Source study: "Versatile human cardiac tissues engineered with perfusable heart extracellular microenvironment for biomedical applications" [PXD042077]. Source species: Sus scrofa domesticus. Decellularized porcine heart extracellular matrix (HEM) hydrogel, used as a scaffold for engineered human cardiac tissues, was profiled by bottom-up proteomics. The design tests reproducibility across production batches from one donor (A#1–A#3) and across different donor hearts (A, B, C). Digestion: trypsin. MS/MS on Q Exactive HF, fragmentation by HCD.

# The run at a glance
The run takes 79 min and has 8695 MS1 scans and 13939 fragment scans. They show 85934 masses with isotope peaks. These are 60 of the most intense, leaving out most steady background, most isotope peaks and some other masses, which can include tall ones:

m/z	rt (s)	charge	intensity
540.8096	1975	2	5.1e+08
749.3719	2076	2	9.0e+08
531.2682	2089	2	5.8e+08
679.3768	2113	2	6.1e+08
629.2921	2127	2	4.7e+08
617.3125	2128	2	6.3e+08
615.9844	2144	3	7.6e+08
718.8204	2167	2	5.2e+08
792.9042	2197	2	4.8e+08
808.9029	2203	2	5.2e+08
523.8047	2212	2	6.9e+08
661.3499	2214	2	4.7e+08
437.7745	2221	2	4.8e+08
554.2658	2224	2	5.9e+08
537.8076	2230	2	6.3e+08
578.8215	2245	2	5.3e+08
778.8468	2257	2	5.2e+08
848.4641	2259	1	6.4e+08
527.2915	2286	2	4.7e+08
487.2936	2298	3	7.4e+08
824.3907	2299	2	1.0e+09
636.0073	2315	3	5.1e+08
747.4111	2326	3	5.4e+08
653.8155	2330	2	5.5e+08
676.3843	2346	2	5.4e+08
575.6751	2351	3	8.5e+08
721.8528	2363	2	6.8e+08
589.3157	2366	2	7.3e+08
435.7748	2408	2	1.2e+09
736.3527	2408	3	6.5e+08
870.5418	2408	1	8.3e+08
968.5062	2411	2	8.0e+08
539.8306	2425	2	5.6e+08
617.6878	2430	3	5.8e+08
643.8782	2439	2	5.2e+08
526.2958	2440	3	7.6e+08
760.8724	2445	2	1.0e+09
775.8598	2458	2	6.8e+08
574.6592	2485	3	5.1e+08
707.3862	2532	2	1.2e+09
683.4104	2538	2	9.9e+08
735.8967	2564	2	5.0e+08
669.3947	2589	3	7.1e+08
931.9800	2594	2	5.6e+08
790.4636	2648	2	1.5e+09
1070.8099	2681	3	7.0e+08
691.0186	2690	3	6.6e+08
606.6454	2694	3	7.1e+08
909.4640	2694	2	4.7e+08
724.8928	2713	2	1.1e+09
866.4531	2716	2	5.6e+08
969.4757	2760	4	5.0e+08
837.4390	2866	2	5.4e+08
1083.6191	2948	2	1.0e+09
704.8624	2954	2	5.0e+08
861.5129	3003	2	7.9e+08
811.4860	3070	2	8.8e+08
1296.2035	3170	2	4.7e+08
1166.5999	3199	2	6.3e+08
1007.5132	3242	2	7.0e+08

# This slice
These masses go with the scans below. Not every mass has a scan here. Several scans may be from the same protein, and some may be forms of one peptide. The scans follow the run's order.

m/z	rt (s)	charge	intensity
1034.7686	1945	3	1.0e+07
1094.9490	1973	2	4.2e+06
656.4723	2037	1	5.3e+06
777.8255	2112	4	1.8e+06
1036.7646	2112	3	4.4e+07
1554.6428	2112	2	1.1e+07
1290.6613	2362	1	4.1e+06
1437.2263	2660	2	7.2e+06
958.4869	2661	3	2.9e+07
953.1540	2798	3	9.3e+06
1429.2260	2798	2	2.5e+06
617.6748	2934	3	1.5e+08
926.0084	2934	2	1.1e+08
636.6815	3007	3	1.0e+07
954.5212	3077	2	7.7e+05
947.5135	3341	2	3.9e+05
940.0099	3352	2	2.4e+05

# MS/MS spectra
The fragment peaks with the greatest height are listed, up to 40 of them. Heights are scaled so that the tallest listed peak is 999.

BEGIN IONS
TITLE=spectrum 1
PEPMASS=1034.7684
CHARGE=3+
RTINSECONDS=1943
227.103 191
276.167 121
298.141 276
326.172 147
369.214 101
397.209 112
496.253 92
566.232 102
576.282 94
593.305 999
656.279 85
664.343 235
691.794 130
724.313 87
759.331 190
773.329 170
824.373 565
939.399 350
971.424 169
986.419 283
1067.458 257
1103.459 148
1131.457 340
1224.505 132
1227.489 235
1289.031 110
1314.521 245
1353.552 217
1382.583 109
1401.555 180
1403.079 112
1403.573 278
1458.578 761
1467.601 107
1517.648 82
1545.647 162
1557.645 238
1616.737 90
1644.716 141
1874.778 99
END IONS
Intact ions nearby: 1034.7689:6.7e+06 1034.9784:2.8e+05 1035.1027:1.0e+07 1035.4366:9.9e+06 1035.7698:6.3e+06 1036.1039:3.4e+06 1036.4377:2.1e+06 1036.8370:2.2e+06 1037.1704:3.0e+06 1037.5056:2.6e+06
Peak labels:
| m/z | ion |
|---|---|
| 227.103 | int. PE |
| 276.167 | y2 |
| 298.141 | b3 |
| 326.172 | int. PEV |
| 369.214 | a4 |
| 397.209 | b4 |
| 496.253 | y4 |
| 566.232 | b9^2 |
| 576.282 | y5-NH3 |
| 593.305 | y5 |
| 664.343 | y6 |
| 691.794 | b12^2 |
| 773.329 | b13^2 |
| 824.373 | y7 |
| 939.399 | y8 |
| 971.424 | b8 |
| 986.419 | y18^2 |
| 1067.458 | y9 |
| 1103.459 | a9 |
| 1131.457 | b9 |
| 1224.505 | y21^2 |
| 1227.489 | y10 |
| 1289.031 | y22^2 |
| 1314.521 | y11 |
| 1353.552 | y23^2 |
| 1382.583 | b12 |
| 1401.555 | y12 |
| 1403.079 | y24^2 |
| 1403.573 | y24^2 M+1 |
| 1458.578 | y13 |
| 1467.601 | y25^2 |
| 1517.648 | a13 |
| 1545.647 | b13 |
| 1557.645 | y14 |
| 1644.716 | b14 |
| 1874.778 | y17 |
ID: APEVEEC[+57.0215]RC[+57.0215]PPGYVGSSC[+57.0215]QDC[+57.0215]APGYTR
Confidence in the match: confident, 99%
Protein: Basement membrane-specific heparan sulfate proteoglycan core protein (A0A481BCW8)

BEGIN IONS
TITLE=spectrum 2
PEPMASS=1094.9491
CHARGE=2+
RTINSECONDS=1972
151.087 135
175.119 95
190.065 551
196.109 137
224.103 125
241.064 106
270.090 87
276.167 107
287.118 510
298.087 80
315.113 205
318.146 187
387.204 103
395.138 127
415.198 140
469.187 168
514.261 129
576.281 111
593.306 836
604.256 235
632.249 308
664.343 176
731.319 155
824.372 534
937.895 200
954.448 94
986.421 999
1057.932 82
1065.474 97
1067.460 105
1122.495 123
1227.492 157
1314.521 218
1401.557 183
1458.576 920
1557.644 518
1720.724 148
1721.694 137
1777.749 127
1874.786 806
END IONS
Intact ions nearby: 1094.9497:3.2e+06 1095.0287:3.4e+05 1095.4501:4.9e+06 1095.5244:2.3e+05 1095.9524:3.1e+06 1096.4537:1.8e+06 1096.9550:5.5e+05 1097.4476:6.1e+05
Compared with scan 1, this peptide measures about 913.40 Da lighter. Recurring here: that scan's y9, y10, y11, y12, y13, y14, y17 and y18^2. Shifted by that mass: scan 1's b12 to 469.187 (b4 here), b13 to 632.249 (b5 here), b14 to 731.319 (b6 here).
Peak labels:
| m/z | ion |
|---|---|
| 175.119 | y1 |
| 190.065 | a1 |
| 276.167 | y2 |
| 287.118 | a2 |
| 315.113 | b2 |
| 318.146 | int. PGY |
| 415.198 | int. PPGY |
| 469.187 | b4 |
| 576.281 | y5-NH3 |
| 593.306 | y5 |
| 604.256 | a5 |
| 632.249 | b5 |
| 664.343 | y6 |
| 731.319 | b6 |
| 824.372 | y7 |
| 937.895 | y17^2 |
| 986.421 | y18^2 |
| 1067.460 | y9 |
| 1227.492 | y10 |
| 1314.521 | y11 |
| 1401.557 | y12 |
| 1458.576 | y13 |
| 1557.644 | y14 |
| 1874.786 | y17 |
ID: [+57.0215]-C[+57.0215]PPGYVGSSC[+57.0215]QDC[+57.0215]APGYTR
Confidence in the match: fairly confident, 90%
Protein: Basement membrane-specific heparan sulfate proteoglycan core protein (A0A481BCW8)

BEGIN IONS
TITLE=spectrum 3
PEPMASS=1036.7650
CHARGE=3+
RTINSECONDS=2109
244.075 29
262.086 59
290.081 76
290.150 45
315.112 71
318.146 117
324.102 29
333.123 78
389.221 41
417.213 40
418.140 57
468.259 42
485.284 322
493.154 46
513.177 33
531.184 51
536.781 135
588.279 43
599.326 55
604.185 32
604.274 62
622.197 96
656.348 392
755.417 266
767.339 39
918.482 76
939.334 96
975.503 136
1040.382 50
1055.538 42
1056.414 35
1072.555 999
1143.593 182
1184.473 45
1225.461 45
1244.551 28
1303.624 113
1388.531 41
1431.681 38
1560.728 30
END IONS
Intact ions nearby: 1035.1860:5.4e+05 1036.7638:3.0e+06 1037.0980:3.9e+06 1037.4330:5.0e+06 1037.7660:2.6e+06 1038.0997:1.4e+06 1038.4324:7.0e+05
Peak labels:
| m/z | ion |
|---|---|
| 244.075 | b2-H2O |
| 262.086 | b2 |
| 290.081 | int. C[+57.0215]E |
| 315.112 | b3-H2O |
| 318.146 | int. PGY |
| 324.102 | int. YC[+57.0215] |
| 333.123 | b3 |
| 417.213 | int. PGYV |
| 418.140 | int. C[+57.0215]EQ |
| 468.259 | y4-NH3 |
| 485.284 | y4 |
| 493.154 | b4 |
| 536.781 | y10^2 |
| 588.279 | int. PGYVGN |
| 599.326 | y5 |
| 604.185 | b5-H2O |
| 604.274 | int. PGYTGQ |
| 622.197 | b5 |
| 656.348 | y6 |
| 755.417 | y7 |
| 918.482 | y8 |
| 939.334 | b8 |
| 975.503 | y9 |
| 1040.382 | b9 |
| 1055.538 | y10-NH3 |
| 1072.555 | y10 |
| 1143.593 | y11 |
| 1225.461 | b11 |
| 1303.624 | y12 |
| 1388.531 | b12 |
| 1431.681 | y13 |
| 1560.728 | y14 |
ID: C[+57.0215]TAC[+57.0215]EPGYTGQYC[+57.0215]EQC[+57.0215]APGYVGNPNVR
Confidence in the match: confident, 99%
Protein: Basement membrane-specific heparan sulfate proteoglycan core protein (A0A481BCW8)

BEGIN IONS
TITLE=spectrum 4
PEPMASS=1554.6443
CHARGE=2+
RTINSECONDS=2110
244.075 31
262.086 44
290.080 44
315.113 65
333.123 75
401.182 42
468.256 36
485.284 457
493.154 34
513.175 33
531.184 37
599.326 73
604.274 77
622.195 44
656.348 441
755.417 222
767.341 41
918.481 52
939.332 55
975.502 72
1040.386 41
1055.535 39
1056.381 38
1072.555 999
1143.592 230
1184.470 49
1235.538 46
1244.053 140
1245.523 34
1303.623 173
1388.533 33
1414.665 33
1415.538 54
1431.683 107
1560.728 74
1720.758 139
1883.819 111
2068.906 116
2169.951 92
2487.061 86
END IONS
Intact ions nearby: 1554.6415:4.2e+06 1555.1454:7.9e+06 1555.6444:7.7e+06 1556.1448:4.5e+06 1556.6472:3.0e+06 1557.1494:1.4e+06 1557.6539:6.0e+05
Same neutral mass as scan 3, at another charge and at about the same time. Recurring here: that scan's y7, y8, y9, y10, y11, y12, y13 and y14.
Peak labels:
| m/z | ion |
|---|---|
| 244.075 | b2-H2O |
| 262.086 | b2 |
| 290.080 | int. C[+57.0215]E |
| 315.113 | b3-H2O |
| 333.123 | b3 |
| 468.256 | y4-NH3 |
| 485.284 | y4 |
| 493.154 | b4 |
| 599.326 | y5 |
| 604.274 | int. PGYTGQ |
| 622.195 | b5 |
| 656.348 | y6 |
| 755.417 | y7 |
| 918.481 | y8 |
| 939.332 | b8 |
| 975.502 | y9 |
| 1040.386 | b9 |
| 1055.535 | y10-NH3 |
| 1072.555 | y10 |
| 1143.592 | y11 |
| 1235.538 | y22-NH3^2 |
| 1244.053 | y22^2 |
| 1303.623 | y12 |
| 1388.533 | b12 |
| 1414.665 | y13-NH3 |
| 1431.683 | y13 |
| 1560.728 | y14 |
| 1720.758 | y15 |
| 1883.819 | y16 |
| 2068.906 | y18 |
| 2169.951 | y19 |
ID: C[+57.0215]TAC[+57.0215]EPGYTGQYC[+57.0215]EQC[+57.0215]APGYVGNPNVR
Confidence in the match: confident, 99%
Protein: Basement membrane-specific heparan sulfate proteoglycan core protein (A0A481BCW8)

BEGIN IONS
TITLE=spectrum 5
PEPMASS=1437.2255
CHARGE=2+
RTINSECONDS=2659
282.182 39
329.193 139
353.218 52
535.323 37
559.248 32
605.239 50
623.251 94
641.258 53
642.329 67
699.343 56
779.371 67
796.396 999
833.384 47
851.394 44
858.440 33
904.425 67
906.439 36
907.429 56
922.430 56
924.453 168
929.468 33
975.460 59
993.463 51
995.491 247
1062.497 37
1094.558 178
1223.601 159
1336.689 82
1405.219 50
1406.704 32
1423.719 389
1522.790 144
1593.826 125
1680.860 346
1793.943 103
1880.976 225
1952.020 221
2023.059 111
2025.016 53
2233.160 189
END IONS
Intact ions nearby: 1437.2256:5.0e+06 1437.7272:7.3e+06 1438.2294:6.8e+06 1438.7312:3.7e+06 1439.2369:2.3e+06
Peak labels:
| m/z | ion |
|---|---|
| 282.182 | int. PLA |
| 329.193 | y3 |
| 353.218 | int. PLAA |
| 623.251 | b6-H2O |
| 641.258 | b6 |
| 699.343 | y7 |
| 779.371 | y8-NH3 |
| 796.396 | y8 |
| 833.384 | b8-H2O |
| 851.394 | b8 |
| 858.440 | b9-CH4SO |
| 904.425 | b9-H2O |
| 906.439 | y9-H2O |
| 907.429 | y9-NH3 |
| 922.430 | b9 |
| 924.453 | y9 |
| 929.468 | b10-CH4SO |
| 975.460 | b10-H2O |
| 993.463 | b10 |
| 995.491 | y10 |
| 1062.497 | b11-H2O |
| 1094.558 | y11 |
| 1223.601 | y12 |
| 1336.689 | y13 |
| 1405.219 | p-CH4SO^2 |
| 1406.704 | y14-NH3 |
| 1423.719 | y14 |
| 1522.790 | y15 |
| 1593.826 | y16 |
| 1680.860 | y17 |
| 1793.943 | y18 |
| 1880.976 | y19 |
| 1952.020 | y20 |
| 2023.059 | y21 |
ID: ATFSSM[+15.9949]PLAASISAVSLEVAQPGPSEGPR
Confidence in the match: confident, 99%
Protein: Basement membrane-specific heparan sulfate proteoglycan core protein (A0A481BCW8)

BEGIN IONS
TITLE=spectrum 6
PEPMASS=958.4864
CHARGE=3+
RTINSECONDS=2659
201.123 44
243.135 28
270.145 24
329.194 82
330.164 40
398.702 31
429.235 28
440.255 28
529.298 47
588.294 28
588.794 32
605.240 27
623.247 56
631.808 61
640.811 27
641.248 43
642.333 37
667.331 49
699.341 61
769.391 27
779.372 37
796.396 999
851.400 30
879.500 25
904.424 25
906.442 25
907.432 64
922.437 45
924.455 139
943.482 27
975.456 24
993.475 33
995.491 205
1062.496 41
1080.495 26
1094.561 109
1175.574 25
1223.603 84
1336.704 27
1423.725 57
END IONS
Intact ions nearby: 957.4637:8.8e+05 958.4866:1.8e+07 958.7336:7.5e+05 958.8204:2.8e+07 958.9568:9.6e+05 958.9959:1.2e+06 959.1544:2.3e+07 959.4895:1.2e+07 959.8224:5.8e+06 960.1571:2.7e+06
Same neutral mass as scan 5, at another charge and at about the same time. Shared peaks include scan 5's y3, y7, y8, y9, y10, y11, y12 and y14.
Peak labels:
| m/z | ion |
|---|---|
| 201.123 | int. SI |
| 243.135 | int. LE |
| 329.194 | y3 |
| 330.164 | int. SLE |
| 398.702 | y8^2 |
| 429.235 | int. VSLE |
| 440.255 | int. PLAAS |
| 623.247 | b6-H2O |
| 699.341 | y7 |
| 779.372 | y8-NH3 |
| 796.396 | y8 |
| 851.400 | b8 |
| 904.424 | b9-H2O |
| 906.442 | y9-H2O |
| 907.432 | y9-NH3 |
| 922.437 | b9 |
| 924.455 | y9 |
| 975.456 | b10-H2O |
| 993.475 | b10 |
| 995.491 | y10 |
| 1062.496 | b11-H2O |
| 1080.495 | b11 |
| 1094.561 | y11 |
| 1175.574 | b12-H2O |
| 1223.603 | y12 |
| 1423.725 | y14 |
ID: ATFSSM[+15.9949]PLAASISAVSLEVAQPGPSEGPR
Confidence in the match: confident, 99%
Protein: Basement membrane-specific heparan sulfate proteoglycan core protein (A0A481BCW8)

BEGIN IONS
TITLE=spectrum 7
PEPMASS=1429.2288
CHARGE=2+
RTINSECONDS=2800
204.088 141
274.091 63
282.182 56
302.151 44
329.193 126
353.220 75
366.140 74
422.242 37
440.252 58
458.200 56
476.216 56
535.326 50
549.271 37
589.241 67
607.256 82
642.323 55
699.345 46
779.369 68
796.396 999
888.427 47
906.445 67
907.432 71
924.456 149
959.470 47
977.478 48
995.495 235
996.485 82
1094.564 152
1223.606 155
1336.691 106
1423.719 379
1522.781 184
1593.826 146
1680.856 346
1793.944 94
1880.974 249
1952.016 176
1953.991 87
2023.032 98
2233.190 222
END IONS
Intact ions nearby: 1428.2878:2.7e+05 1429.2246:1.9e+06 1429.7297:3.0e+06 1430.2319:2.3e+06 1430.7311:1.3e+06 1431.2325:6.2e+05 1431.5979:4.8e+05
Relative to scan 5, this peptide measures about 15.99 Da lighter. The peaks in common include that scan's y14, y15, y16, y17, y18, y19, y20 and y21. Moved by the same mass: scan 5's b9 to 906.445, b10 to 977.478.
Peak labels:
| m/z | ion |
|---|---|
| 282.182 | int. PLA |
| 302.151 | b3-H2O |
| 329.193 | y3 |
| 353.220 | int. PLAA |
| 440.252 | int. PLAAS |
| 476.216 | b5-H2O |
| 607.256 | b6-H2O |
| 642.323 | y6 |
| 699.345 | y7 |
| 779.369 | y8-NH3 |
| 796.396 | y8 |
| 888.427 | b9-H2O |
| 906.445 | b9 |
| 907.432 | y9-NH3 |
| 924.456 | y9 |
| 959.470 | b10-H2O |
| 977.478 | b10 |
| 995.495 | y10 |
| 1094.564 | y11 |
| 1223.606 | y12 |
| 1336.691 | y13 |
| 1423.719 | y14 |
| 1522.781 | y15 |
| 1593.826 | y16 |
| 1680.856 | y17 |
| 1793.944 | y18 |
| 1880.974 | y19 |
| 1952.016 | y20 |
| 2023.032 | y21 |
| 2233.190 | y23 |
ID: ATFSSMPLAASISAVSLEVAQPGPSEGPR
Confidence in the match: confident, 99%
Protein: Basement membrane-specific heparan sulfate proteoglycan core protein (A0A481BCW8)

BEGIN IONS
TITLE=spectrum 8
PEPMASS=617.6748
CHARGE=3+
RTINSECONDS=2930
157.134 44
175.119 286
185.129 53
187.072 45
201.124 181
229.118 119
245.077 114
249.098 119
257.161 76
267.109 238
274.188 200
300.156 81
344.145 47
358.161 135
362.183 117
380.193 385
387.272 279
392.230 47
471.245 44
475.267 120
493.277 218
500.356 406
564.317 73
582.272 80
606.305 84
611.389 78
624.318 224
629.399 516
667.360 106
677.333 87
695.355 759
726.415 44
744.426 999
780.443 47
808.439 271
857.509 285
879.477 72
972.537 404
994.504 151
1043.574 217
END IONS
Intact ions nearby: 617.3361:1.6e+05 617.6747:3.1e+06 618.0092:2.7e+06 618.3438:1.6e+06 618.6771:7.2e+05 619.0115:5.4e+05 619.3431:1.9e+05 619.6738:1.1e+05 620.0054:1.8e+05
Peak labels:
| m/z | ion |
|---|---|
| 157.134 | int. AL-CO |
| 175.119 | y1 |
| 185.129 | int. AL |
| 187.072 | int. AD |
| 201.124 | int. DL-CO |
| 229.118 | int. DL |
| 245.077 | int. DE |
| 249.098 | b2-H2O |
| 257.161 | y2-NH3 |
| 267.109 | b2 |
| 274.188 | y2 |
| 300.156 | int. LAD |
| 344.145 | int. DLD |
| 358.161 | int. LDE |
| 362.183 | b3-H2O |
| 380.193 | b3 |
| 387.272 | y3 |
| 471.245 | int. LDEL |
| 475.267 | b4-H2O |
| 493.277 | b4 |
| 500.356 | y4 |
| 606.305 | b5-H2O |
| 611.389 | y5-H2O |
| 624.318 | b5 |
| 629.399 | y5 |
| 667.360 | a6 |
| 695.355 | b6 |
| 726.415 | y6-H2O |
| 744.426 | y6 |
| 780.443 | a7 |
| 808.439 | b7 |
| 857.509 | y7 |
| 879.477 | b8 |
| 972.537 | y8 |
| 994.504 | b9 |
| 1043.574 | y9 |
ID: EHLLMALADLDELLVR
Confidence in the match: confident, 99%
Protein: Basement membrane-specific heparan sulfate proteoglycan core protein (A0A481BCW8)

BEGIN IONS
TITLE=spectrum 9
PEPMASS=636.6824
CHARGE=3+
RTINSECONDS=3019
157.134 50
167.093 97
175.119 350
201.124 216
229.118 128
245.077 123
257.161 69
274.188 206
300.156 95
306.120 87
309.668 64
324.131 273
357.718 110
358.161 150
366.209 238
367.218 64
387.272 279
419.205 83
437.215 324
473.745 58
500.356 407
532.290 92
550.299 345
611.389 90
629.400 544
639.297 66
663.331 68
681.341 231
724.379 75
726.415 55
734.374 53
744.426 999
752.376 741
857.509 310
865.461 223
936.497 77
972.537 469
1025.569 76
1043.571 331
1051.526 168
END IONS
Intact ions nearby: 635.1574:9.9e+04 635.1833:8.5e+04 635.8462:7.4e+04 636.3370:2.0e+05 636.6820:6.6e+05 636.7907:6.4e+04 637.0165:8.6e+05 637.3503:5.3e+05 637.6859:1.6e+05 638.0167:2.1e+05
Compared with scan 8, this peptide measures about 57.02 Da heavier. Recurring here: that scan's y2, y3, y4, y5, y6, y7, y8 and y9. Moved by the same mass: that scan's b2 to 324.131, b3 to 437.215, b4 to 550.299, b5 to 681.341, b6 to 752.376.
Peak labels:
| m/z | ion |
|---|---|
| 175.119 | y1 |
| 201.124 | int. DL-CO |
| 229.118 | int. DL |
| 245.077 | int. DE |
| 257.161 | y2-NH3 |
| 274.188 | y2 |
| 300.156 | int. LAD |
| 306.120 | b2-H2O |
| 324.131 | b2 |
| 358.161 | int. LDE |
| 387.272 | y3 |
| 419.205 | b3-H2O |
| 437.215 | b3 |
| 500.356 | y4 |
| 532.290 | b4-H2O |
| 550.299 | b4 |
| 611.389 | y5-H2O |
| 629.400 | y5 |
| 663.331 | b5-H2O |
| 681.341 | b5 |
| 724.379 | a6 |
| 726.415 | y6-H2O |
| 744.426 | y6 |
| 752.376 | b6 |
| 857.509 | y7 |
| 865.461 | b7 |
| 936.497 | b8 |
| 972.537 | y8 |
| 1025.569 | y9-H2O |
| 1043.571 | y9 |
| 1051.526 | b9 |
ID: [+57.0215]-EHLLMALADLDELLVR
Confidence in the match: tentative, 50%
Other candidates: EH[+57.0215]LLMALADLDELLVR [doubtful, 20%]
Same sequence; the site is what is uncertain.
Protein: Basement membrane-specific heparan sulfate proteoglycan core protein (A0A481BCW8), if the peptide is right

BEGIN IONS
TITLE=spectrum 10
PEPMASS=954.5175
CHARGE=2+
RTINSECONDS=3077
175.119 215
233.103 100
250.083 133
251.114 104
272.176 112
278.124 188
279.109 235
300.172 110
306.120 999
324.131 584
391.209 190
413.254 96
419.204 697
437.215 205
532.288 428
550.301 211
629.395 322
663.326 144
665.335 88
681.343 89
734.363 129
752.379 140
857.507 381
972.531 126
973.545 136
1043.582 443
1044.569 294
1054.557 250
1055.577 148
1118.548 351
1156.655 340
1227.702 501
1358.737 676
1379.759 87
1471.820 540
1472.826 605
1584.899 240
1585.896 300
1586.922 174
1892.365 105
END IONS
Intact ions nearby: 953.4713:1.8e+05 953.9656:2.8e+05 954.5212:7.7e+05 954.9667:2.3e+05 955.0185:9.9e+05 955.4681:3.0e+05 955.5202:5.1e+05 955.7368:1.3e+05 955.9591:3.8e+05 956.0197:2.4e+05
Peak labels:
| m/z | ion |
|---|---|
| 175.119 | y1 |
| 306.120 | b2-H2O |
| 324.131 | b2 |
| 419.204 | b3-H2O |
| 437.215 | b3 |
| 532.288 | b4-H2O |
| 550.301 | b4 |
| 629.395 | y5 |
| 663.326 | b5-H2O |
| 681.343 | b5 |
| 734.363 | b6-H2O |
| 752.379 | b6 |
| 857.507 | y7 |
| 972.531 | y8 |
| 1043.582 | y9 |
| 1156.655 | y10 |
| 1227.702 | y11 |
| 1358.737 | y12 |
| 1471.820 | y13 |
| 1472.826 | y13 M+1 |
| 1584.899 | y14 |
| 1585.896 | y14 M+1 |
ID: [+57.0215]-EHLLMALADLDELLVR
Confidence in the match: doubtful, 35%
Other candidates: EH[+57.0215]LLMALADLDELLVR [doubtful, 35%]
Same sequence; the site is what is uncertain.
Protein: Basement membrane-specific heparan sulfate proteoglycan core protein (A0A481BCW8), if the peptide is right

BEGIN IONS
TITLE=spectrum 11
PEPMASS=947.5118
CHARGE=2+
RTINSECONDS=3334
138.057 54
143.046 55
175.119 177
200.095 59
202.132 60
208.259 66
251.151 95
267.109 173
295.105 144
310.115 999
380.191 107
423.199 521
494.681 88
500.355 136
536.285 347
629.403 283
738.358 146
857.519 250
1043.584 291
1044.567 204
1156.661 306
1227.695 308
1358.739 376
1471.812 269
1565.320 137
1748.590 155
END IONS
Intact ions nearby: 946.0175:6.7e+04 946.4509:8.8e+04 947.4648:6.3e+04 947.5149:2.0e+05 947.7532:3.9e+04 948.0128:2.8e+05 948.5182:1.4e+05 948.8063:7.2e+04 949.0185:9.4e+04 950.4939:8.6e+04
Relative to scan 8, this peptide measures about 43.01 Da heavier. Shared peaks include that scan's y1, y4, y5, y7 and y9. Moved by the same mass: scan 8's b2 to 310.115, b3 to 423.199, b4 to 536.285, b6 to 738.358.
Peak labels:
| m/z | ion |
|---|---|
| 175.119 | y1 |
| 251.151 | int. HL |
| 310.115 | b2 |
| 423.199 | b3 |
| 500.355 | y4 |
| 536.285 | b4 |
| 629.403 | y5 |
| 738.358 | b6 |
| 857.519 | y7 |
| 1043.584 | y9 |
| 1156.661 | y10 |
| 1227.695 | y11 |
| 1358.739 | y12 |
| 1471.812 | y13 |
ID: [+43.0058]-EHLLMALADLDELLVR
Confidence in the match: fairly confident, 90%
Protein: Basement membrane-specific heparan sulfate proteoglycan core protein (A0A481BCW8)

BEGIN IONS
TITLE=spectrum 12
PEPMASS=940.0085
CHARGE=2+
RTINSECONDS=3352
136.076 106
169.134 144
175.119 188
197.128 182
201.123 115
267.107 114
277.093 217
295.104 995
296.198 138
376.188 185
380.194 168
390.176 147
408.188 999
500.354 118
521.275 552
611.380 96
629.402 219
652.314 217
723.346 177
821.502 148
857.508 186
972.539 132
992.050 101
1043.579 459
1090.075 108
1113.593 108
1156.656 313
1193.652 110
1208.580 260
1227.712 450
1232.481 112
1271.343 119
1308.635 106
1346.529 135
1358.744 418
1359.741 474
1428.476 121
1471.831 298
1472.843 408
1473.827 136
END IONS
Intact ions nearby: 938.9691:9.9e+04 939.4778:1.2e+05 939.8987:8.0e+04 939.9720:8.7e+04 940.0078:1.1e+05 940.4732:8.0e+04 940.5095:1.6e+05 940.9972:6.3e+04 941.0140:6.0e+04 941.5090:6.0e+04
Compared with scan 8, this peptide measures about 28.00 Da heavier. Recurring here: scan 8's y1, y4, y5, y7, y8 and y9. Moved by the same mass: that scan's b2 to 295.104, b3 to 408.188, b4 to 521.275, b5 to 652.314, b6 to 723.346.
Peak labels:
| m/z | ion |
|---|---|
| 175.119 | y1 |
| 267.107 | a2 |
| 277.093 | b2-H2O |
| 295.104 | b2 |
| 380.194 | a3 |
| 390.176 | b3-H2O |
| 408.188 | b3 |
| 500.354 | y4 |
| 521.275 | b4 |
| 611.380 | y5-H2O |
| 629.402 | y5 |
| 652.314 | b5 |
| 723.346 | b6 |
| 857.508 | y7 |
| 972.539 | y8 |
| 1043.579 | y9 |
| 1156.656 | y10 |
| 1227.712 | y11 |
| 1358.744 | y12 |
| 1359.741 | y12 M+1 |
| 1471.831 | y13 |
| 1472.843 | y13 M+1 |
ID: [+27.9949]-EHLLMALADLDELLVR
Confidence in the match: fairly confident, 85%
Protein: Basement membrane-specific heparan sulfate proteoglycan core protein (A0A481BCW8)

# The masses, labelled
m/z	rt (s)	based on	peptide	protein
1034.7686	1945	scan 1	APEVEEC[+57.0215]RC[+57.0215]PPGYVGSSC[+57.0215]QDC[+57.0215]APGYTR	Basement membrane-specific heparan sulfate proteoglycan core protein (A0A481BCW8)
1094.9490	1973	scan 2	[+57.0215]-C[+57.0215]PPGYVGSSC[+57.0215]QDC[+57.0215]APGYTR	Basement membrane-specific heparan sulfate proteoglycan core protein (A0A481BCW8)
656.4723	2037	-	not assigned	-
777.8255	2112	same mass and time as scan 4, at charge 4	C[+57.0215]TAC[+57.0215]EPGYTGQYC[+57.0215]EQC[+57.0215]APGYVGNPNVR	Basement membrane-specific heparan sulfate proteoglycan core protein (A0A481BCW8)
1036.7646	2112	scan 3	C[+57.0215]TAC[+57.0215]EPGYTGQYC[+57.0215]EQC[+57.0215]APGYVGNPNVR	Basement membrane-specific heparan sulfate proteoglycan core protein (A0A481BCW8)
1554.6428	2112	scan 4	C[+57.0215]TAC[+57.0215]EPGYTGQYC[+57.0215]EQC[+57.0215]APGYVGNPNVR	Basement membrane-specific heparan sulfate proteoglycan core protein (A0A481BCW8)
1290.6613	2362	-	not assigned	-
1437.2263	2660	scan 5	ATFSSM[+15.9949]PLAASISAVSLEVAQPGPSEGPR	Basement membrane-specific heparan sulfate proteoglycan core protein (A0A481BCW8)
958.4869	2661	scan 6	ATFSSM[+15.9949]PLAASISAVSLEVAQPGPSEGPR	Basement membrane-specific heparan sulfate proteoglycan core protein (A0A481BCW8)
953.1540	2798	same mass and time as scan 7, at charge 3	ATFSSMPLAASISAVSLEVAQPGPSEGPR	Basement membrane-specific heparan sulfate proteoglycan core protein (A0A481BCW8)
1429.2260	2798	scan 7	ATFSSMPLAASISAVSLEVAQPGPSEGPR	Basement membrane-specific heparan sulfate proteoglycan core protein (A0A481BCW8)
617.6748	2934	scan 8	EHLLMALADLDELLVR	Basement membrane-specific heparan sulfate proteoglycan core protein (A0A481BCW8)
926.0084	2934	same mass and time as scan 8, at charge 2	EHLLMALADLDELLVR	Basement membrane-specific heparan sulfate proteoglycan core protein (A0A481BCW8)
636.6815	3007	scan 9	[+57.0215]-EHLLMALADLDELLVR (uncertain)	Basement membrane-specific heparan sulfate proteoglycan core protein (A0A481BCW8), if the peptide is right
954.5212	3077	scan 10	[+57.0215]-EHLLMALADLDELLVR (only a guess)	Basement membrane-specific heparan sulfate proteoglycan core protein (A0A481BCW8), if the peptide is right
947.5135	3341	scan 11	[+43.0058]-EHLLMALADLDELLVR	Basement membrane-specific heparan sulfate proteoglycan core protein (A0A481BCW8)
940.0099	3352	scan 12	[+27.9949]-EHLLMALADLDELLVR	Basement membrane-specific heparan sulfate proteoglycan core protein (A0A481BCW8)

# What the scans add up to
- Scans 1, 2, 3, 4, 5, 6, 7, 8, 11 and 12: 5 peptides of Basement membrane-specific heparan sulfate proteoglycan core protein (A0A481BCW8). These scans cover residues 1483-1554 and 1642-1668 of its 4403 residues. Scans 9 and 10 may belong here too.